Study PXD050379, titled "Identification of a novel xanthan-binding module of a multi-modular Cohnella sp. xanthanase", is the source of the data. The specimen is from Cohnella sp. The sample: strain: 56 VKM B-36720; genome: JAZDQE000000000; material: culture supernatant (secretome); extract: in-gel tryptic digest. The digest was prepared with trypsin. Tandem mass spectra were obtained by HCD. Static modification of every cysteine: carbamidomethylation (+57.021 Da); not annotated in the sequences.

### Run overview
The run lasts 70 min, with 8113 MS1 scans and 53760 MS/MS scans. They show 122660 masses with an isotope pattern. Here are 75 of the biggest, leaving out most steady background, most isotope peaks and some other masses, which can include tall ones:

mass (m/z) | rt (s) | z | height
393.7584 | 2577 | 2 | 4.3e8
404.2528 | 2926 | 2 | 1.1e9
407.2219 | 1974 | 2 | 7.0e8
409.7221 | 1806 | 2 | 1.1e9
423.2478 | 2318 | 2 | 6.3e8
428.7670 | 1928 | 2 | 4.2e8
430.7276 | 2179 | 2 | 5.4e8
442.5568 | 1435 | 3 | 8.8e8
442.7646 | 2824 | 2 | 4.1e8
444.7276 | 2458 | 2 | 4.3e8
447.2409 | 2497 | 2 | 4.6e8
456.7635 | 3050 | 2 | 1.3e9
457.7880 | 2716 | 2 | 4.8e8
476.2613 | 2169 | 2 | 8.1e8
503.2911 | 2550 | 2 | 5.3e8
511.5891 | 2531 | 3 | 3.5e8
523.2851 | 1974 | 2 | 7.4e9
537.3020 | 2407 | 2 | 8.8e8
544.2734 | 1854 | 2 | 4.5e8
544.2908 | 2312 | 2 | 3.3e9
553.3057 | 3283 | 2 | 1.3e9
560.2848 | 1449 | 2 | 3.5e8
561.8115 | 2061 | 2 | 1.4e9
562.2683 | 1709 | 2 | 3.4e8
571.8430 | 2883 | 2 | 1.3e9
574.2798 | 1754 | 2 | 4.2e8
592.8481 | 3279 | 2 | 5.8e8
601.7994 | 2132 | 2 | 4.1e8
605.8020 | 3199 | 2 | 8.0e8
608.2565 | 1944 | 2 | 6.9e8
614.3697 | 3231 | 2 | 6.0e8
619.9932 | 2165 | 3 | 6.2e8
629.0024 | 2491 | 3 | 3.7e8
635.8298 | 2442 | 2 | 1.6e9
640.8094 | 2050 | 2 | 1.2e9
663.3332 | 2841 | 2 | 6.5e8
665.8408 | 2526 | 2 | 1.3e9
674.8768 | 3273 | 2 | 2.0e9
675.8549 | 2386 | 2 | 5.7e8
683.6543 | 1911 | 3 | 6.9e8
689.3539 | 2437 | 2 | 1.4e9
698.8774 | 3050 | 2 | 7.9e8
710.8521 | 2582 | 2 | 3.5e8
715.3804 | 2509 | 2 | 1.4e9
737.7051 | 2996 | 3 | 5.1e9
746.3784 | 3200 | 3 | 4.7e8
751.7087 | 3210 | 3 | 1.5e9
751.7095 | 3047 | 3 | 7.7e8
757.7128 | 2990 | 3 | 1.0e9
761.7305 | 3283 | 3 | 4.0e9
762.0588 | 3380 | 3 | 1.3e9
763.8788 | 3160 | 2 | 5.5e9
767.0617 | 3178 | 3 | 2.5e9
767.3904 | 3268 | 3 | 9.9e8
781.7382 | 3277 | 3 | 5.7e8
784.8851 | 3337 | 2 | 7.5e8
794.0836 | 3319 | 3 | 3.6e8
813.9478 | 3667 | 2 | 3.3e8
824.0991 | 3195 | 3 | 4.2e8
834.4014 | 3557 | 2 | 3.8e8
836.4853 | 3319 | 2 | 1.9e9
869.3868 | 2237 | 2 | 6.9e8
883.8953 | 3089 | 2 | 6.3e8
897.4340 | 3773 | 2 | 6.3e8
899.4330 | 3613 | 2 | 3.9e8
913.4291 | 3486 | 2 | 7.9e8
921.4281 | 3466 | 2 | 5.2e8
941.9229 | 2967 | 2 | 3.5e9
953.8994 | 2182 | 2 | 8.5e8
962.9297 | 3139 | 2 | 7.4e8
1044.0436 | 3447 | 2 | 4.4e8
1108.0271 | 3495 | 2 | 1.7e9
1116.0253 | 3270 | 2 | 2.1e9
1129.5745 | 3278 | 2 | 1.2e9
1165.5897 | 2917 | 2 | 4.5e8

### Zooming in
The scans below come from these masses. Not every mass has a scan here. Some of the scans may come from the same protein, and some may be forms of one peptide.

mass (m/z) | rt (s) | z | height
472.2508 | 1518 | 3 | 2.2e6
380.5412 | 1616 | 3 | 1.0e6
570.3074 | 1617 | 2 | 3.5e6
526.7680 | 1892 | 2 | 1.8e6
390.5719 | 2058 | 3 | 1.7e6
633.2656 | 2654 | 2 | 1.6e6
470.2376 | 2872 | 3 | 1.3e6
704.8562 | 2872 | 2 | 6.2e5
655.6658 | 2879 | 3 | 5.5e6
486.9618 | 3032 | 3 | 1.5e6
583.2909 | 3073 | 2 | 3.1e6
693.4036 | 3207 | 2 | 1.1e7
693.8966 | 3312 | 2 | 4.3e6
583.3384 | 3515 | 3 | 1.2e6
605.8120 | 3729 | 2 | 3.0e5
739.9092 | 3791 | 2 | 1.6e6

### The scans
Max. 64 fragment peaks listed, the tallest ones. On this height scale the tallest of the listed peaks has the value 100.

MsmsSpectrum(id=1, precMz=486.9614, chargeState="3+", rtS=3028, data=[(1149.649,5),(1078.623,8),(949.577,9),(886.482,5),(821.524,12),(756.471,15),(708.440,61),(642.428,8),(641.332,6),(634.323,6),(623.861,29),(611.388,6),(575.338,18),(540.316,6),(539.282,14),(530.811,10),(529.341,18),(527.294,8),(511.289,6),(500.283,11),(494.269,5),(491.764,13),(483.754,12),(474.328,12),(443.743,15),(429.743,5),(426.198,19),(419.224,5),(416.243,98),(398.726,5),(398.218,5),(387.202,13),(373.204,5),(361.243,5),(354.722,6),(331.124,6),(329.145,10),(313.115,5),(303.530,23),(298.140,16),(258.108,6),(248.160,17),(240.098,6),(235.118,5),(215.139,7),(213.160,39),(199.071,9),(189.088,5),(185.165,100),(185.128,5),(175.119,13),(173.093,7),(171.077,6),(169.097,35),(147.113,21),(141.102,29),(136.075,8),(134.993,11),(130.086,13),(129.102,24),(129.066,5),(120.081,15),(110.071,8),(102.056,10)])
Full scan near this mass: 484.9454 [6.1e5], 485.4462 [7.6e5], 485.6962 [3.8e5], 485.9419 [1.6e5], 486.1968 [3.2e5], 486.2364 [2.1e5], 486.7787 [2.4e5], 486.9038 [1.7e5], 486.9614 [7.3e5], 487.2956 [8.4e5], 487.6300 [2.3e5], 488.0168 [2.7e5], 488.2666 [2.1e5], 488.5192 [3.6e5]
Fragment ions: [(147.113, "y1"), (248.160, "y2"), (361.243, "y3"), (474.328, "y4"), (611.388, "y5"), (708.440, "y6"), (354.722, "y6^2"), (821.524, "y7"), (949.577, "y8"), (1078.623, "y9"), (1149.649, "y10"), (575.338, "y10^2"), (623.861, "y11^2"), (416.243, "y11^3"), (213.160, "b2"), (129.102, "y1-H2O"), (130.086, "y1-NH3"), (530.811, "y9-H2O^2"), (185.165, "a2"), (298.140, "PAE internal"), (329.145, "AEQ internal"), (426.198, "PAEQ internal"), (539.282, "PAEQL internal"), (102.056, "imm E"), (110.071, "imm H")]
Top hit: LVPAEQLPHLLTK [confident]

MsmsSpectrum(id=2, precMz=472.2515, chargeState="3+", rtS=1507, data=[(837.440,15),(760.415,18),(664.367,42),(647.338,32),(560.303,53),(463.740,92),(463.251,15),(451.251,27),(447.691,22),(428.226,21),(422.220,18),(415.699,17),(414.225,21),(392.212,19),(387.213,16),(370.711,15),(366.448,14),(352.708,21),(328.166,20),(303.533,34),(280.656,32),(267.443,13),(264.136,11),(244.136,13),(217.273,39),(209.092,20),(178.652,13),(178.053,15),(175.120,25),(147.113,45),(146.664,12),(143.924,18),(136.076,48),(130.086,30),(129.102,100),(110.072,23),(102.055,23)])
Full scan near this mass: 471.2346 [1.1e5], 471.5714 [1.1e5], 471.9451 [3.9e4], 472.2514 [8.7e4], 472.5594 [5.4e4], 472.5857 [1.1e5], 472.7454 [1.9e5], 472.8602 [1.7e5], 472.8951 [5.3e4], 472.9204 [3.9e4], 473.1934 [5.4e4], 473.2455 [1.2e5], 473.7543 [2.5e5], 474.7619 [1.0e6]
Fragment ions: [(147.113, "y1"), (392.212, "y4"), (463.251, "y5"), (560.303, "y6"), (280.656, "y6^2"), (647.338, "y7"), (760.415, "y8"), (328.166, "b5^2"), (428.226, "b7^2"), (129.102, "y1-H2O"), (130.086, "y1-NH3"), (837.440, "b7-H2O"), (102.055, "imm E"), (110.072, "imm H")]
Top hit: M(ox)KLHELSPATGSK [confident]

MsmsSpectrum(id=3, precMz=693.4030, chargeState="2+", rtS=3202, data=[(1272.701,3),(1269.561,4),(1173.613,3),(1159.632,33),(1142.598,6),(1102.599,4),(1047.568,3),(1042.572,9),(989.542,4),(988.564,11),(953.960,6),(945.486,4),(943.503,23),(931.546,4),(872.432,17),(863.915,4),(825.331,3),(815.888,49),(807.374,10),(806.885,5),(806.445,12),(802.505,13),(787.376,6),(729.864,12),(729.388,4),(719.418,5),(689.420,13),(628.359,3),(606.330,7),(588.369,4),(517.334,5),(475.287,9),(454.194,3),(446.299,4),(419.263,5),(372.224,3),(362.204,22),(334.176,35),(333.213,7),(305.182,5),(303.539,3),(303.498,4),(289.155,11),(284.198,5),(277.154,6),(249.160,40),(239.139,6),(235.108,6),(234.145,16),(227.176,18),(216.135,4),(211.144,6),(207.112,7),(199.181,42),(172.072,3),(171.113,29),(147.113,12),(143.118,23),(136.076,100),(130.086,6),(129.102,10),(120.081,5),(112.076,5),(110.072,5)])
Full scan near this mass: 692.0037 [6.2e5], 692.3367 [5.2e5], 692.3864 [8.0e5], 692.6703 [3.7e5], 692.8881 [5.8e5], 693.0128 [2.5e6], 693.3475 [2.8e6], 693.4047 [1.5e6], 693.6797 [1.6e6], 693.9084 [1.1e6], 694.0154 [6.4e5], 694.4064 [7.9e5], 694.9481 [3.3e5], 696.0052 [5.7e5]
Fragment ions: [(147.113, "y1"), (333.213, "y3"), (446.299, "y4"), (517.334, "y5"), (588.369, "y6"), (689.420, "y7"), (802.505, "y8"), (931.546, "y9"), (988.564, "y10"), (1159.632, "y12"), (227.176, "b2"), (284.198, "b3"), (129.102, "y1-H2O"), (130.086, "y1-NH3"), (1142.598, "y12-NH3"), (199.181, "a2")]
Top hit: ILGNGELTAAISVK [fairly confident]
Probably mixed in: VAYIGDGNNMVHSLMIGASK (3+, m/z 693.01): b2 171.113, y2 234.145, y3 305.182, b3 334.176, y4 362.204, y5 475.287, y6 606.330, y7 719.418, y8 806.445, y9 943.503, y10 1042.572, y11 1173.613

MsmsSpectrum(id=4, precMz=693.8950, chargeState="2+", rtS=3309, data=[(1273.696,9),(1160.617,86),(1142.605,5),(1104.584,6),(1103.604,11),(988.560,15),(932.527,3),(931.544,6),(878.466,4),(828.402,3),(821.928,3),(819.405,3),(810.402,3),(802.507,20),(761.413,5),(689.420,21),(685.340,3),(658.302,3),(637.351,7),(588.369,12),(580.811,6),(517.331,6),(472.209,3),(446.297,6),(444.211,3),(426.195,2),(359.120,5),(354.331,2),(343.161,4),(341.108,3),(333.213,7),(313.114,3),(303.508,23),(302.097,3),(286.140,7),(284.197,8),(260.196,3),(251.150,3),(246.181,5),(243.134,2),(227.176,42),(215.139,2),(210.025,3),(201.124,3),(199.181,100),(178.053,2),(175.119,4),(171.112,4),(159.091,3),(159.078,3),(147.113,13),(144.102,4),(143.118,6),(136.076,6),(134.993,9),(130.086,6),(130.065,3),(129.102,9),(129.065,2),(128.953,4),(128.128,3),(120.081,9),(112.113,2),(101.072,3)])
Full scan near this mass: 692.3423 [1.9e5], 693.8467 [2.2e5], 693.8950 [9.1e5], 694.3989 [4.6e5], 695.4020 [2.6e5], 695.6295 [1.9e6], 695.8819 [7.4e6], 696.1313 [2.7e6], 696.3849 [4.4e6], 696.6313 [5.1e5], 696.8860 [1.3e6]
Compared with scan 3, the neutral mass is about 0.98 Da heavier. Recurring here: that scan's y3, y4, y5, y6, y7, y8, y9 and y10. Shifted by that mass: scan 3's y12 to 1160.617.
Fragment ions: [(147.113, "y1"), (246.181, "y2"), (333.213, "y3"), (446.297, "y4"), (517.331, "y5"), (588.369, "y6"), (689.420, "y7"), (802.507, "y8"), (931.544, "y9"), (988.560, "y10"), (1103.604, "y11"), (1160.617, "y12"), (580.811, "y12^2"), (1273.696, "y13"), (637.351, "y13^2"), (227.176, "b2"), (284.197, "b3"), (129.102, "y1-H2O"), (130.086, "y1-NH3"), (1142.605, "y12-H2O"), (199.181, "a2"), (143.118, "LG-CO internal"), (171.112, "LG internal"), (201.124, "IS internal"), (215.139, "LT internal"), (243.134, "EL internal"), (286.140, "LGN(deam) internal"), (302.097, "N(deam)GE internal"), (343.161, "LGN(deam)G internal"), (359.120, "GN(deam)GE internal")]
Top hit: ILGN(deam)GELTAAISVK [confident]

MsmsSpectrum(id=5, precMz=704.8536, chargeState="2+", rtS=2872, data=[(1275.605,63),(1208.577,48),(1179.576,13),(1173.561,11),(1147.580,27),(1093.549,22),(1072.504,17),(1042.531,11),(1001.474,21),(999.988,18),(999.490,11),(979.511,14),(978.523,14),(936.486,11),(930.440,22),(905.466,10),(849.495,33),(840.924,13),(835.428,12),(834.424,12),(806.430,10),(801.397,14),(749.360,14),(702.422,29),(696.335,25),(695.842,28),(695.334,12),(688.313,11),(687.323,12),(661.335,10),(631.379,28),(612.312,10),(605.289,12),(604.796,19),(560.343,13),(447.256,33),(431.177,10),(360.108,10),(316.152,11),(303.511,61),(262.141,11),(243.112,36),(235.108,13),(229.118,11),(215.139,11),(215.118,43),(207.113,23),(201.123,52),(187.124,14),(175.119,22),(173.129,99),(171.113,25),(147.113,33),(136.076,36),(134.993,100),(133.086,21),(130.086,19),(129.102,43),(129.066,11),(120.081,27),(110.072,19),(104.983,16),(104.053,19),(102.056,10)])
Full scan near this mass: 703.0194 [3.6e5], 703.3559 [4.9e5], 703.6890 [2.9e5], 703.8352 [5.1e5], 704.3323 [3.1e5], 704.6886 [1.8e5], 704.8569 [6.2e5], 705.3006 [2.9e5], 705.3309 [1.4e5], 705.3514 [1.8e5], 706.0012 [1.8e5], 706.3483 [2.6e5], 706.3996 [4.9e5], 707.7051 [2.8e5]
Fragment ions: [(147.113, "y1"), (262.141, "y2"), (447.256, "y4"), (560.343, "y5"), (631.379, "y6"), (702.422, "y7"), (849.495, "y8"), (978.523, "y9"), (1093.549, "y10"), (1208.577, "y11"), (604.796, "y11^2"), (661.335, "y12^2"), (201.123, "b2"), (316.152, "b3"), (431.177, "b4"), (1147.580, "b11"), (129.102, "y1-H2O"), (130.086, "y1-NH3"), (1001.474, "b10-H2O"), (173.129, "a2"), (695.842, "precursor-H2O^2"), (696.335, "precursor-NH3^2"), (171.113, "LG internal"), (229.118, "LD internal"), (102.056, "imm E"), (120.081, "imm F")]
Top hit: SLDDEFAALGKDK [confident]

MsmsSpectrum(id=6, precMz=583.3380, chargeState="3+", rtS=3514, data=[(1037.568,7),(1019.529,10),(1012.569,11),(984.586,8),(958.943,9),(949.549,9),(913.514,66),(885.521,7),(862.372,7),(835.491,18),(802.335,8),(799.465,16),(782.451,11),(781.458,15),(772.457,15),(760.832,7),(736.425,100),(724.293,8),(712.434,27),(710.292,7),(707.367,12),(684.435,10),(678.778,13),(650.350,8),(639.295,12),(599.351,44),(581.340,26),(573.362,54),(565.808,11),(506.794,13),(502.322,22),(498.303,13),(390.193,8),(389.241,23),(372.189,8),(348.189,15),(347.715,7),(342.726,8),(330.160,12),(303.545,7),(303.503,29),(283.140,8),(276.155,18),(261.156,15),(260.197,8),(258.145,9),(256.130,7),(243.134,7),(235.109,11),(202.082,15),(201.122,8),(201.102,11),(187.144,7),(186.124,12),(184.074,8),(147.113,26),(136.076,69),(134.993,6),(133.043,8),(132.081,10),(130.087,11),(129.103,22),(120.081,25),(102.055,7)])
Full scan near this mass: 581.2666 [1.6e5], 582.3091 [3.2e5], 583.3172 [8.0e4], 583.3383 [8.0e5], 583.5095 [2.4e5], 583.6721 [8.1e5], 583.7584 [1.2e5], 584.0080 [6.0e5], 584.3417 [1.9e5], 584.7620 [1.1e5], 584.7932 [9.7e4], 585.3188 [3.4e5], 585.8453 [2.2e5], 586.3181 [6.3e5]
Fragment ions: [(147.113, "y1"), (276.155, "y2"), (389.241, "y3"), (502.322, "y4"), (573.362, "y5"), (736.425, "y6"), (835.491, "y7"), (498.303, "b4"), (599.351, "b5"), (712.434, "b6"), (799.465, "b7"), (913.514, "b8"), (1012.569, "b9"), (506.794, "b9^2"), (129.103, "y1-H2O"), (130.087, "y1-NH3"), (258.145, "y2-H2O"), (1019.529, "y9-NH3"), (581.340, "b5-H2O"), (347.715, "b6-H2O^2"), (781.458, "b7-H2O"), (782.451, "b7-NH3"), (885.521, "a8"), (984.586, "a9"), (184.074, "SN-H2O internal"), (201.122, "LS internal"), (202.082, "SN internal"), (235.109, "YA internal"), (243.134, "IE internal"), (348.189, "YAL internal"), (102.055, "imm E"), (136.076, "imm Y")]
Top hit: LRDLTLSNVYALIEK [confident]

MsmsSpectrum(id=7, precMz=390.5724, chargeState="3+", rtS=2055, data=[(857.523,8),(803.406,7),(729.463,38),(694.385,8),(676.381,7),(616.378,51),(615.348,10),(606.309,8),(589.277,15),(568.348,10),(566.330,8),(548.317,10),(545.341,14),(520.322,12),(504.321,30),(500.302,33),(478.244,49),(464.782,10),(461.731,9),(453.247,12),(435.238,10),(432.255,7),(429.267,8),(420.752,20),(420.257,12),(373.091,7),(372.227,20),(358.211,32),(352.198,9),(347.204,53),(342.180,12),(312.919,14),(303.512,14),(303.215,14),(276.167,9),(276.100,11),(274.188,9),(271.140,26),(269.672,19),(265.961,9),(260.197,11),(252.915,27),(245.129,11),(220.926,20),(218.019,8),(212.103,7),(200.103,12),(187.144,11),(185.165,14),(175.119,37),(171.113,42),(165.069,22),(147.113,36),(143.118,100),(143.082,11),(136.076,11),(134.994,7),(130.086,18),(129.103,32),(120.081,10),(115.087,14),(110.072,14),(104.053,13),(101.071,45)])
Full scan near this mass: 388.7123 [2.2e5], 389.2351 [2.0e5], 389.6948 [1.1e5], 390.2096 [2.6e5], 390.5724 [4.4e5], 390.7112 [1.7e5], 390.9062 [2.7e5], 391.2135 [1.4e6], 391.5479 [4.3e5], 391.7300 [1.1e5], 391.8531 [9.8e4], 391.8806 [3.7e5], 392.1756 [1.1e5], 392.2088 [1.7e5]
Fragment ions: [(175.119, "y1"), (303.215, "y2"), (432.255, "y3"), (545.341, "y4"), (616.378, "y5"), (729.463, "y6"), (857.523, "y7"), (429.267, "y7^2"), (464.782, "y8^2"), (500.302, "y9^2"), (171.113, "b2"), (420.257, "y7-H2O^2"), (420.752, "y7-NH3^2"), (143.118, "a2"), (271.140, "AAQ internal"), (101.071, "imm Q")]
Top hit: AVAAQIAIEKR [confident]

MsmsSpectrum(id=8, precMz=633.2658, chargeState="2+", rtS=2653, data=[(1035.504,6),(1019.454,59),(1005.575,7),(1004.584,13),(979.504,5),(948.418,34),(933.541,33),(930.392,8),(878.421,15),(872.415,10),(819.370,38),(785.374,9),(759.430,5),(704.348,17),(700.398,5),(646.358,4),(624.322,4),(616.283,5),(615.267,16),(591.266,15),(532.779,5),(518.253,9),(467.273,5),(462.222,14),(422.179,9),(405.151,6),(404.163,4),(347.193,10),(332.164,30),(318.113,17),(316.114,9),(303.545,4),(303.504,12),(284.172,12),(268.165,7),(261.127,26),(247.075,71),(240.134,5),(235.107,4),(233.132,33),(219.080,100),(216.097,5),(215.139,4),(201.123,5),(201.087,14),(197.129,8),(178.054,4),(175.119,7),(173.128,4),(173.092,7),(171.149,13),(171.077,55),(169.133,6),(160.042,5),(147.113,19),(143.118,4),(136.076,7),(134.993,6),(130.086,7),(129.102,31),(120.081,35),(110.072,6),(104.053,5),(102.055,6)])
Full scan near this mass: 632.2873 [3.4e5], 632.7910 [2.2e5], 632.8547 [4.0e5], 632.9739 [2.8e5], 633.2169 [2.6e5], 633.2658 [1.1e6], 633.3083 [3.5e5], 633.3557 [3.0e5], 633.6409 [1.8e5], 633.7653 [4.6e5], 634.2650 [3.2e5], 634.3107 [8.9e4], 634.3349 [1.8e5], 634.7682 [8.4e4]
Fragment ions: [(147.113, "y1"), (347.193, "y3"), (462.222, "y4"), (591.266, "y5"), (704.348, "y6"), (819.370, "y7"), (948.418, "y8"), (1019.454, "y9"), (247.075, "b2"), (318.113, "b3"), (129.102, "y1-H2O"), (130.086, "y1-NH3"), (219.080, "a2"), (173.092, "AE-CO internal"), (201.087, "AE internal"), (316.114, "AED internal"), (102.055, "imm E"), (104.053, "imm M")]
Top hit: DMAEDLEDAEK [confident]

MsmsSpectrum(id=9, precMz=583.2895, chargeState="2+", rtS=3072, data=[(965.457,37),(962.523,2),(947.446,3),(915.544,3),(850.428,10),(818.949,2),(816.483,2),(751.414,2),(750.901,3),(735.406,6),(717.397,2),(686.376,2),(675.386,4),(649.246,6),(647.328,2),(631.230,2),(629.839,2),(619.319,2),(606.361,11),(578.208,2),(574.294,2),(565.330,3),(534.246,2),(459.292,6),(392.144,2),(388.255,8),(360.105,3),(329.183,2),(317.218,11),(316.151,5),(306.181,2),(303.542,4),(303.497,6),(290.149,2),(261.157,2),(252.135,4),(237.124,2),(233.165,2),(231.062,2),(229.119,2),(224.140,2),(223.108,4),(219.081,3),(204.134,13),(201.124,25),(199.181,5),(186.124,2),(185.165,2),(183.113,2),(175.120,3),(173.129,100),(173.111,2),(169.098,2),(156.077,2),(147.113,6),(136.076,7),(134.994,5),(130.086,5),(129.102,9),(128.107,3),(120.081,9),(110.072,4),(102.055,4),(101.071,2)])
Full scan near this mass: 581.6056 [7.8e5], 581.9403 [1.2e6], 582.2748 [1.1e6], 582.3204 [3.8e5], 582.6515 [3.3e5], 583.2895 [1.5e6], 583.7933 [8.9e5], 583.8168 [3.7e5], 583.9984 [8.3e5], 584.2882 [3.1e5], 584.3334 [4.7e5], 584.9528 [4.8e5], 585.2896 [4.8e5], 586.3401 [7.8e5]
Against scan 5, the neutral mass is about 243.13 Da lighter. Recurring here: scan 5's b2, b3 and y1. Shifted by that mass: that scan's y4 to 204.134 (y2 here), y5 to 317.218 (y3 here), y6 to 388.255 (y4 here), y7 to 459.292 (y5 here), y8 to 606.361 (y6 here).
Fragment ions: [(147.113, "y1"), (204.134, "y2"), (317.218, "y3"), (388.255, "y4"), (459.292, "y5"), (606.361, "y6"), (735.406, "y7"), (850.428, "y8"), (965.457, "y9"), (201.124, "b2"), (316.151, "b3"), (129.102, "y1-H2O"), (130.086, "y1-NH3"), (186.124, "y2-H2O"), (717.397, "y7-H2O"), (947.446, "y9-H2O"), (183.113, "b2-H2O"), (173.129, "a2"), (229.119, "LD internal"), (231.062, "DD internal"), (290.149, "FAA internal"), (360.105, "DDE internal"), (392.144, "DEF internal"), (102.055, "imm E"), (120.081, "imm F")]
Top hit: SLDDEFAALGK [confident]

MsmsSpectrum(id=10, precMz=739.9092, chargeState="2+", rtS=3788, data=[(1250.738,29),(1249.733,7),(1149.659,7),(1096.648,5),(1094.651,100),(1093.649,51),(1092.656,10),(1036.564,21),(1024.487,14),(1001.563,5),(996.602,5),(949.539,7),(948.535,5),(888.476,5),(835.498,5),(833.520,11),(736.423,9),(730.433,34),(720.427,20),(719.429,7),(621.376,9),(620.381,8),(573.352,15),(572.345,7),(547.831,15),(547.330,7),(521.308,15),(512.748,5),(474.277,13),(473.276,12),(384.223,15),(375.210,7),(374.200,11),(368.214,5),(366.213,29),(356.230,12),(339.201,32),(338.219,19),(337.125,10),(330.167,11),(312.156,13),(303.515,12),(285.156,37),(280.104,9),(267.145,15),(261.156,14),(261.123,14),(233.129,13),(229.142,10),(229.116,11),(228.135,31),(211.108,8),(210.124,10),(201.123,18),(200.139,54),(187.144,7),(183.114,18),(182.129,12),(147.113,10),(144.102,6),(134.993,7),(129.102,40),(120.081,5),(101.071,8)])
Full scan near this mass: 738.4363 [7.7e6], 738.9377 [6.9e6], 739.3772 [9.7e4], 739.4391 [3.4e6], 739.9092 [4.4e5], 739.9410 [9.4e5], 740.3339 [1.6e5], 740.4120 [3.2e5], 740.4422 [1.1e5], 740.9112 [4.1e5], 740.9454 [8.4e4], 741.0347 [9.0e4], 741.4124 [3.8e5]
Relative to scan 6, the neutral mass is about 269.19 Da lighter. Shared peaks include scan 6's y1, y5, y6 and y7. Shifted by that mass: scan 6's b4 to 229.116 (b2 here), b5 to 330.167 (b3 here).
Fragment ions: [(147.113, "y1"), (573.352, "y5"), (736.423, "y6"), (835.498, "y7"), (949.539, "y8"), (1036.564, "y9"), (1149.659, "y10"), (229.116, "b2"), (330.167, "b3"), (129.102, "y1-H2O"), (211.108, "b2-H2O"), (312.156, "b3-H2O"), (201.123, "a2")]
Top hit: DLTLSNVYALIEK [fairly confident]
Probably mixed in: QVGVPYIVVFLNK (2+, m/z 738.43): b2 228.135, y2 261.156, b3 285.156, b4 384.223, y4 521.308, y5 620.381

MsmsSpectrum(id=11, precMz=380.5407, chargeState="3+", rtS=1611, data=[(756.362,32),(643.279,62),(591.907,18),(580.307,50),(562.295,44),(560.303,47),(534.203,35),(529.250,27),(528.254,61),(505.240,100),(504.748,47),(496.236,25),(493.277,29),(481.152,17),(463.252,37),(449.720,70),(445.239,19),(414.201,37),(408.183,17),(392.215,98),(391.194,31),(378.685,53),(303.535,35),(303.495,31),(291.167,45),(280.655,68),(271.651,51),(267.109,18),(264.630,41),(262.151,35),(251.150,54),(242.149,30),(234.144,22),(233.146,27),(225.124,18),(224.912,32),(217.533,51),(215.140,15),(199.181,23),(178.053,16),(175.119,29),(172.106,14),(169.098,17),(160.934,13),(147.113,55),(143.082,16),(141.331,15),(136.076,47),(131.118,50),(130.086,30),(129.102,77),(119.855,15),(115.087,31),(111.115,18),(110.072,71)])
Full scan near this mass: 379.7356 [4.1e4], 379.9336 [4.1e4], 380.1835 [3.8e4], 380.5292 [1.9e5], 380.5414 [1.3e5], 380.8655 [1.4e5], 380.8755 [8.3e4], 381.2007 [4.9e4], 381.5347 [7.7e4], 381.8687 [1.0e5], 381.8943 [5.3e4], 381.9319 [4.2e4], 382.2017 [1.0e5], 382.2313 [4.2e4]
Against scan 2, this peptide measures about 275.13 Da lighter. Recurring here: scan 2's y1, y4, y5, y6 and y6^2.
Fragment ions: [(147.113, "y1"), (234.144, "y2"), (291.167, "y3"), (392.215, "y4"), (463.252, "y5"), (560.303, "y6"), (280.655, "y6^2"), (445.239, "y9^2"), (251.150, "b2"), (493.277, "b4"), (580.307, "b5"), (129.102, "y1-H2O"), (130.086, "y1-NH3"), (271.651, "y6-H2O^2"), (562.295, "b5-H2O"), (414.201, "PATGS internal"), (110.072, "imm H")]
Top hit: LHELSPATGSK [confident]

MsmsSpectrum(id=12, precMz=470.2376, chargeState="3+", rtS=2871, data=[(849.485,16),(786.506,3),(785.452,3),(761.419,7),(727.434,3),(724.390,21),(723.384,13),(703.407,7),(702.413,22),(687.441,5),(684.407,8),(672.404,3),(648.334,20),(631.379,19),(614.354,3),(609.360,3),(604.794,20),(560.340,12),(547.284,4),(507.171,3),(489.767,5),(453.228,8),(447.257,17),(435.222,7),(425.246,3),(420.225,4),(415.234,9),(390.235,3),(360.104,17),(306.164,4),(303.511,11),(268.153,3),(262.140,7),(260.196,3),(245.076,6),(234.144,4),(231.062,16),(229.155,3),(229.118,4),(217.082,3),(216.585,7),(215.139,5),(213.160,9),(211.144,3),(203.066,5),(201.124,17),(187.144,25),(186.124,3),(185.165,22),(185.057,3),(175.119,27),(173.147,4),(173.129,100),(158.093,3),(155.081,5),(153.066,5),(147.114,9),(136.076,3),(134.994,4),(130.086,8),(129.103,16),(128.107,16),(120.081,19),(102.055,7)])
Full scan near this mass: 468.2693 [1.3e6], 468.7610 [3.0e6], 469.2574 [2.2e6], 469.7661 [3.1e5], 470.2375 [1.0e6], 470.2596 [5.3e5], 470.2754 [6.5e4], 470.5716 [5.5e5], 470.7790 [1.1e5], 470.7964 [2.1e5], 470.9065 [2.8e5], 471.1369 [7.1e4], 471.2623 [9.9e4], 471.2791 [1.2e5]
Same neutral mass as scan 5, at another charge and at about the same time. The peaks in common include scan 5's y1, y2, y4, y5, y6, y7, y8 and y11^2.
Fragment ions: [(147.114, "y1"), (262.140, "y2"), (390.235, "y3"), (447.257, "y4"), (560.340, "y5"), (631.379, "y6"), (702.413, "y7"), (849.485, "y8"), (425.246, "y8^2"), (489.767, "y9^2"), (547.284, "y10^2"), (604.794, "y11^2"), (201.124, "b2"), (129.103, "y1-H2O"), (130.086, "y1-NH3"), (614.354, "y6-NH3"), (684.407, "y7-H2O"), (173.129, "a2"), (186.124, "GK internal"), (203.066, "DD-CO internal"), (217.082, "DE-CO internal"), (229.118, "LD internal"), (231.062, "DD internal"), (245.076, "DE internal"), (360.104, "DDE internal"), (507.171, "DDEF internal"), (102.055, "imm E"), (120.081, "imm F")]
Top hit: SLDDEFAALGKDK [confident]

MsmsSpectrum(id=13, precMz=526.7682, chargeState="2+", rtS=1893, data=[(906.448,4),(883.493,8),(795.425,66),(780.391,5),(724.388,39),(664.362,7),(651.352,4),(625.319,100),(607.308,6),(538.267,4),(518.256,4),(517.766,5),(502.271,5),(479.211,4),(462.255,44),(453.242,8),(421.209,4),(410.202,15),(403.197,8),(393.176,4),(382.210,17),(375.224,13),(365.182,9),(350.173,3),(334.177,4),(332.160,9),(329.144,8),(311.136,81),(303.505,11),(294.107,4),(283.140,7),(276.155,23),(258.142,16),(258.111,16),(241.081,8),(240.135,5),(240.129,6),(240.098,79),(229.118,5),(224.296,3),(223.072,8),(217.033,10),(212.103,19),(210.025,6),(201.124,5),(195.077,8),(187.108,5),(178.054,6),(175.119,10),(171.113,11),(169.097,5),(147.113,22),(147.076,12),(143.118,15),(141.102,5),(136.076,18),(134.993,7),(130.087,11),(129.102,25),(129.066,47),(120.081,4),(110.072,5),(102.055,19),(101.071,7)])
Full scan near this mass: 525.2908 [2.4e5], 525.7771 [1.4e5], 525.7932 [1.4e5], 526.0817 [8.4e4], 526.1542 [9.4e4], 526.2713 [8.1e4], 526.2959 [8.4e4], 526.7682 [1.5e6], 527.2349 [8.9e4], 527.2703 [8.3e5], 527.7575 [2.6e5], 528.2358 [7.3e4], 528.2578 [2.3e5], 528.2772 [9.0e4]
Fragment ions: [(147.113, "y1"), (276.155, "y2"), (375.224, "y3"), (462.255, "y4"), (625.319, "y5"), (724.388, "y6"), (795.425, "y7"), (258.111, "b2"), (329.144, "b3"), (129.102, "y1-H2O"), (130.087, "y1-NH3"), (258.142, "y2-H2O"), (607.308, "y5-H2O"), (906.448, "y8-NH3"), (453.242, "y8-H2O^2"), (240.098, "b2-H2O"), (241.081, "b2-NH3"), (311.136, "b3-H2O"), (410.202, "b4-H2O"), (102.055, "a1"), (517.766, "precursor-H2O^2"), (518.256, "precursor-NH3^2"), (143.118, "AV-CO internal"), (169.097, "SV-H2O internal"), (171.113, "AV internal"), (187.108, "SV internal"), (201.124, "VE-CO internal"), (229.118, "VE internal"), (332.160, "VYS-H2O internal"), (334.177, "AVY internal"), (350.173, "VYS internal"), (421.209, "AVYS internal"), (479.211, "YSVE internal"), (101.071, "imm Q"), (136.076, "imm Y")]
Top hit: EQAVYSVEK [confident]

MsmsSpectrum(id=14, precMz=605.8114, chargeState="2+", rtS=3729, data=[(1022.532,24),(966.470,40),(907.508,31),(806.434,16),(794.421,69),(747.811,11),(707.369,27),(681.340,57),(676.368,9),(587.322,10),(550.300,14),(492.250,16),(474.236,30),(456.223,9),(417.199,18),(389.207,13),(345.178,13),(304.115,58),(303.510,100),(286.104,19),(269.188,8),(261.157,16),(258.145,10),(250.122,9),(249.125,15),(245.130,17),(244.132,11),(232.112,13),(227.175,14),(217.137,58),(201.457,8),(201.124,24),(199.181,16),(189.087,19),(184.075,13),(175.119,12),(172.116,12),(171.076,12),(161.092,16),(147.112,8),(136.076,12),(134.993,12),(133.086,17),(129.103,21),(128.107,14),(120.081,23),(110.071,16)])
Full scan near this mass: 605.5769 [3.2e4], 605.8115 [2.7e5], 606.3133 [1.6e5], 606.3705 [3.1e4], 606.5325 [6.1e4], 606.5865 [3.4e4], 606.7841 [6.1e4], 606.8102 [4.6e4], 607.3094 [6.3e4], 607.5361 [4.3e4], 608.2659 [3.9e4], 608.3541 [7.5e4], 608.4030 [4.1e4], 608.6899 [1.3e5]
Fragment ions: [(175.119, "y1"), (550.300, "y4"), (681.340, "y5"), (794.421, "y6"), (907.508, "y7"), (1022.532, "y8"), (189.087, "b2"), (304.115, "b3"), (417.199, "b4"), (389.207, "y6-NH3^2"), (171.076, "b2-H2O"), (286.104, "b3-H2O"), (161.092, "a2"), (120.081, "imm F")]
Top hit: TSDIIMDIFR [confident]

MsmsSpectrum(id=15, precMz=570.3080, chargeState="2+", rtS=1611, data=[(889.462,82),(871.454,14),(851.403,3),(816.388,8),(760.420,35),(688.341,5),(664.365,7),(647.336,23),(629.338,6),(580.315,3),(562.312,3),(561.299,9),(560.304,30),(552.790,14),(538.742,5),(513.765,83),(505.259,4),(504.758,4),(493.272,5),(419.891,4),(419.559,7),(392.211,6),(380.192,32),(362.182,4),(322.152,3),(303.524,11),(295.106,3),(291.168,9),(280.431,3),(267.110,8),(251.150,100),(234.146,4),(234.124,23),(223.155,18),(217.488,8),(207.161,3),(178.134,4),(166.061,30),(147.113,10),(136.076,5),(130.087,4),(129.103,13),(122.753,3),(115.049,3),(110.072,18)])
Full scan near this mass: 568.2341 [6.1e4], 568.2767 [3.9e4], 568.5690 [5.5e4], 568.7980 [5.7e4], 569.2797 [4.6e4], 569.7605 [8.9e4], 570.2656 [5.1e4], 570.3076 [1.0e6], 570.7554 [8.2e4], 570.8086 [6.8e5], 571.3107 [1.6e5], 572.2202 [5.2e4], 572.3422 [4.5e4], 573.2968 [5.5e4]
The same neutral mass as scan 11, at another charge and at about the same time. Shared peaks include scan 11's b2, b4, b5, y1, y2, y3, y4 and y6.
Fragment ions: [(147.113, "y1"), (234.146, "y2"), (291.168, "y3"), (392.211, "y4"), (560.304, "y6"), (647.336, "y7"), (760.420, "y8"), (889.462, "y9"), (513.765, "y10^2"), (251.150, "b2"), (380.192, "b3"), (493.272, "b4"), (580.315, "b5"), (129.103, "y1-H2O"), (130.087, "y1-NH3"), (871.454, "y9-H2O"), (504.758, "y10-H2O^2"), (362.182, "b3-H2O"), (223.155, "a2"), (561.299, "precursor-H2O^2"), (267.110, "HE internal"), (110.072, "imm H"), (505.259, "y10-H2O^2 M+1")]
Top hit: LHELSPATGSK [confident]

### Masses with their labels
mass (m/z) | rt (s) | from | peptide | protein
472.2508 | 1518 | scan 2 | M(ox)KLHELSPATGSK | rplO
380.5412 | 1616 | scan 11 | LHELSPATGSK | rplO
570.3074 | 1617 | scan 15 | LHELSPATGSK | rplO
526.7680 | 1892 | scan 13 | EQAVYSVEK | Stalk domain-containing protein (A0ABT6THQ3)
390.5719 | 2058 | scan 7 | AVAAQIAIEKR | PspA/IM30 family protein (A0ABT6TVK7)
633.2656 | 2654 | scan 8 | DMAEDLEDAEK | PspA/IM30 family protein (A0ABT6TVK7)
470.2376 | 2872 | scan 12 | SLDDEFAALGKDK | PspA/IM30 family protein (A0ABT6TVK7)
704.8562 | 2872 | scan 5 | SLDDEFAALGKDK | PspA/IM30 family protein (A0ABT6TVK7)
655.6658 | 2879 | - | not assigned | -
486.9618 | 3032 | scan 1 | LVPAEQLPHLLTK | Stalk domain-containing protein (A0ABT6THQ3)
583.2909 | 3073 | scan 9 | SLDDEFAALGK | PspA/IM30 family protein (A0ABT6TVK7)
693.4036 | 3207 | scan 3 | ILGNGELTAAISVK | rplO
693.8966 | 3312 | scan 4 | ILGN(deam)GELTAAISVK | rplO
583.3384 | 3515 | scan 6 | LRDLTLSNVYALIEK | PspA/IM30 family protein (A0ABT6TVK7)
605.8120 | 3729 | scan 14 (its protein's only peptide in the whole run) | TSDIIMDIFR | ABC transporter ATP-binding protein (A0ABT6TI80) (rests on one peptide)
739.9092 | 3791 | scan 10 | DLTLSNVYALIEK | PspA/IM30 family protein (A0ABT6TVK7)

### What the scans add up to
- Scans 1 and 13: 2 peptides of Stalk domain-containing protein (KB449_14830, A0ABT6THQ3, Cohnella hashimotonis). These scans cover residues 185-193 and 284-296 of its 367 residues.
- Scans 2, 3, 4, 11 and 15: 3 peptides of Large ribosomal subunit protein uL15 (rplO, A0ABT6T9G5, Cohnella hashimotonis). These scans cover residues 1-13 and 112-125 of its 147 residues.
- Scans 5, 6, 7, 8, 9, 10 and 12: 6 peptides of PspA/IM30 family protein (KB449_35265, A0ABT6TVK7, Cohnella hashimotonis). These scans cover residues 7-21, 35-56 and 195-207 of its 222 residues.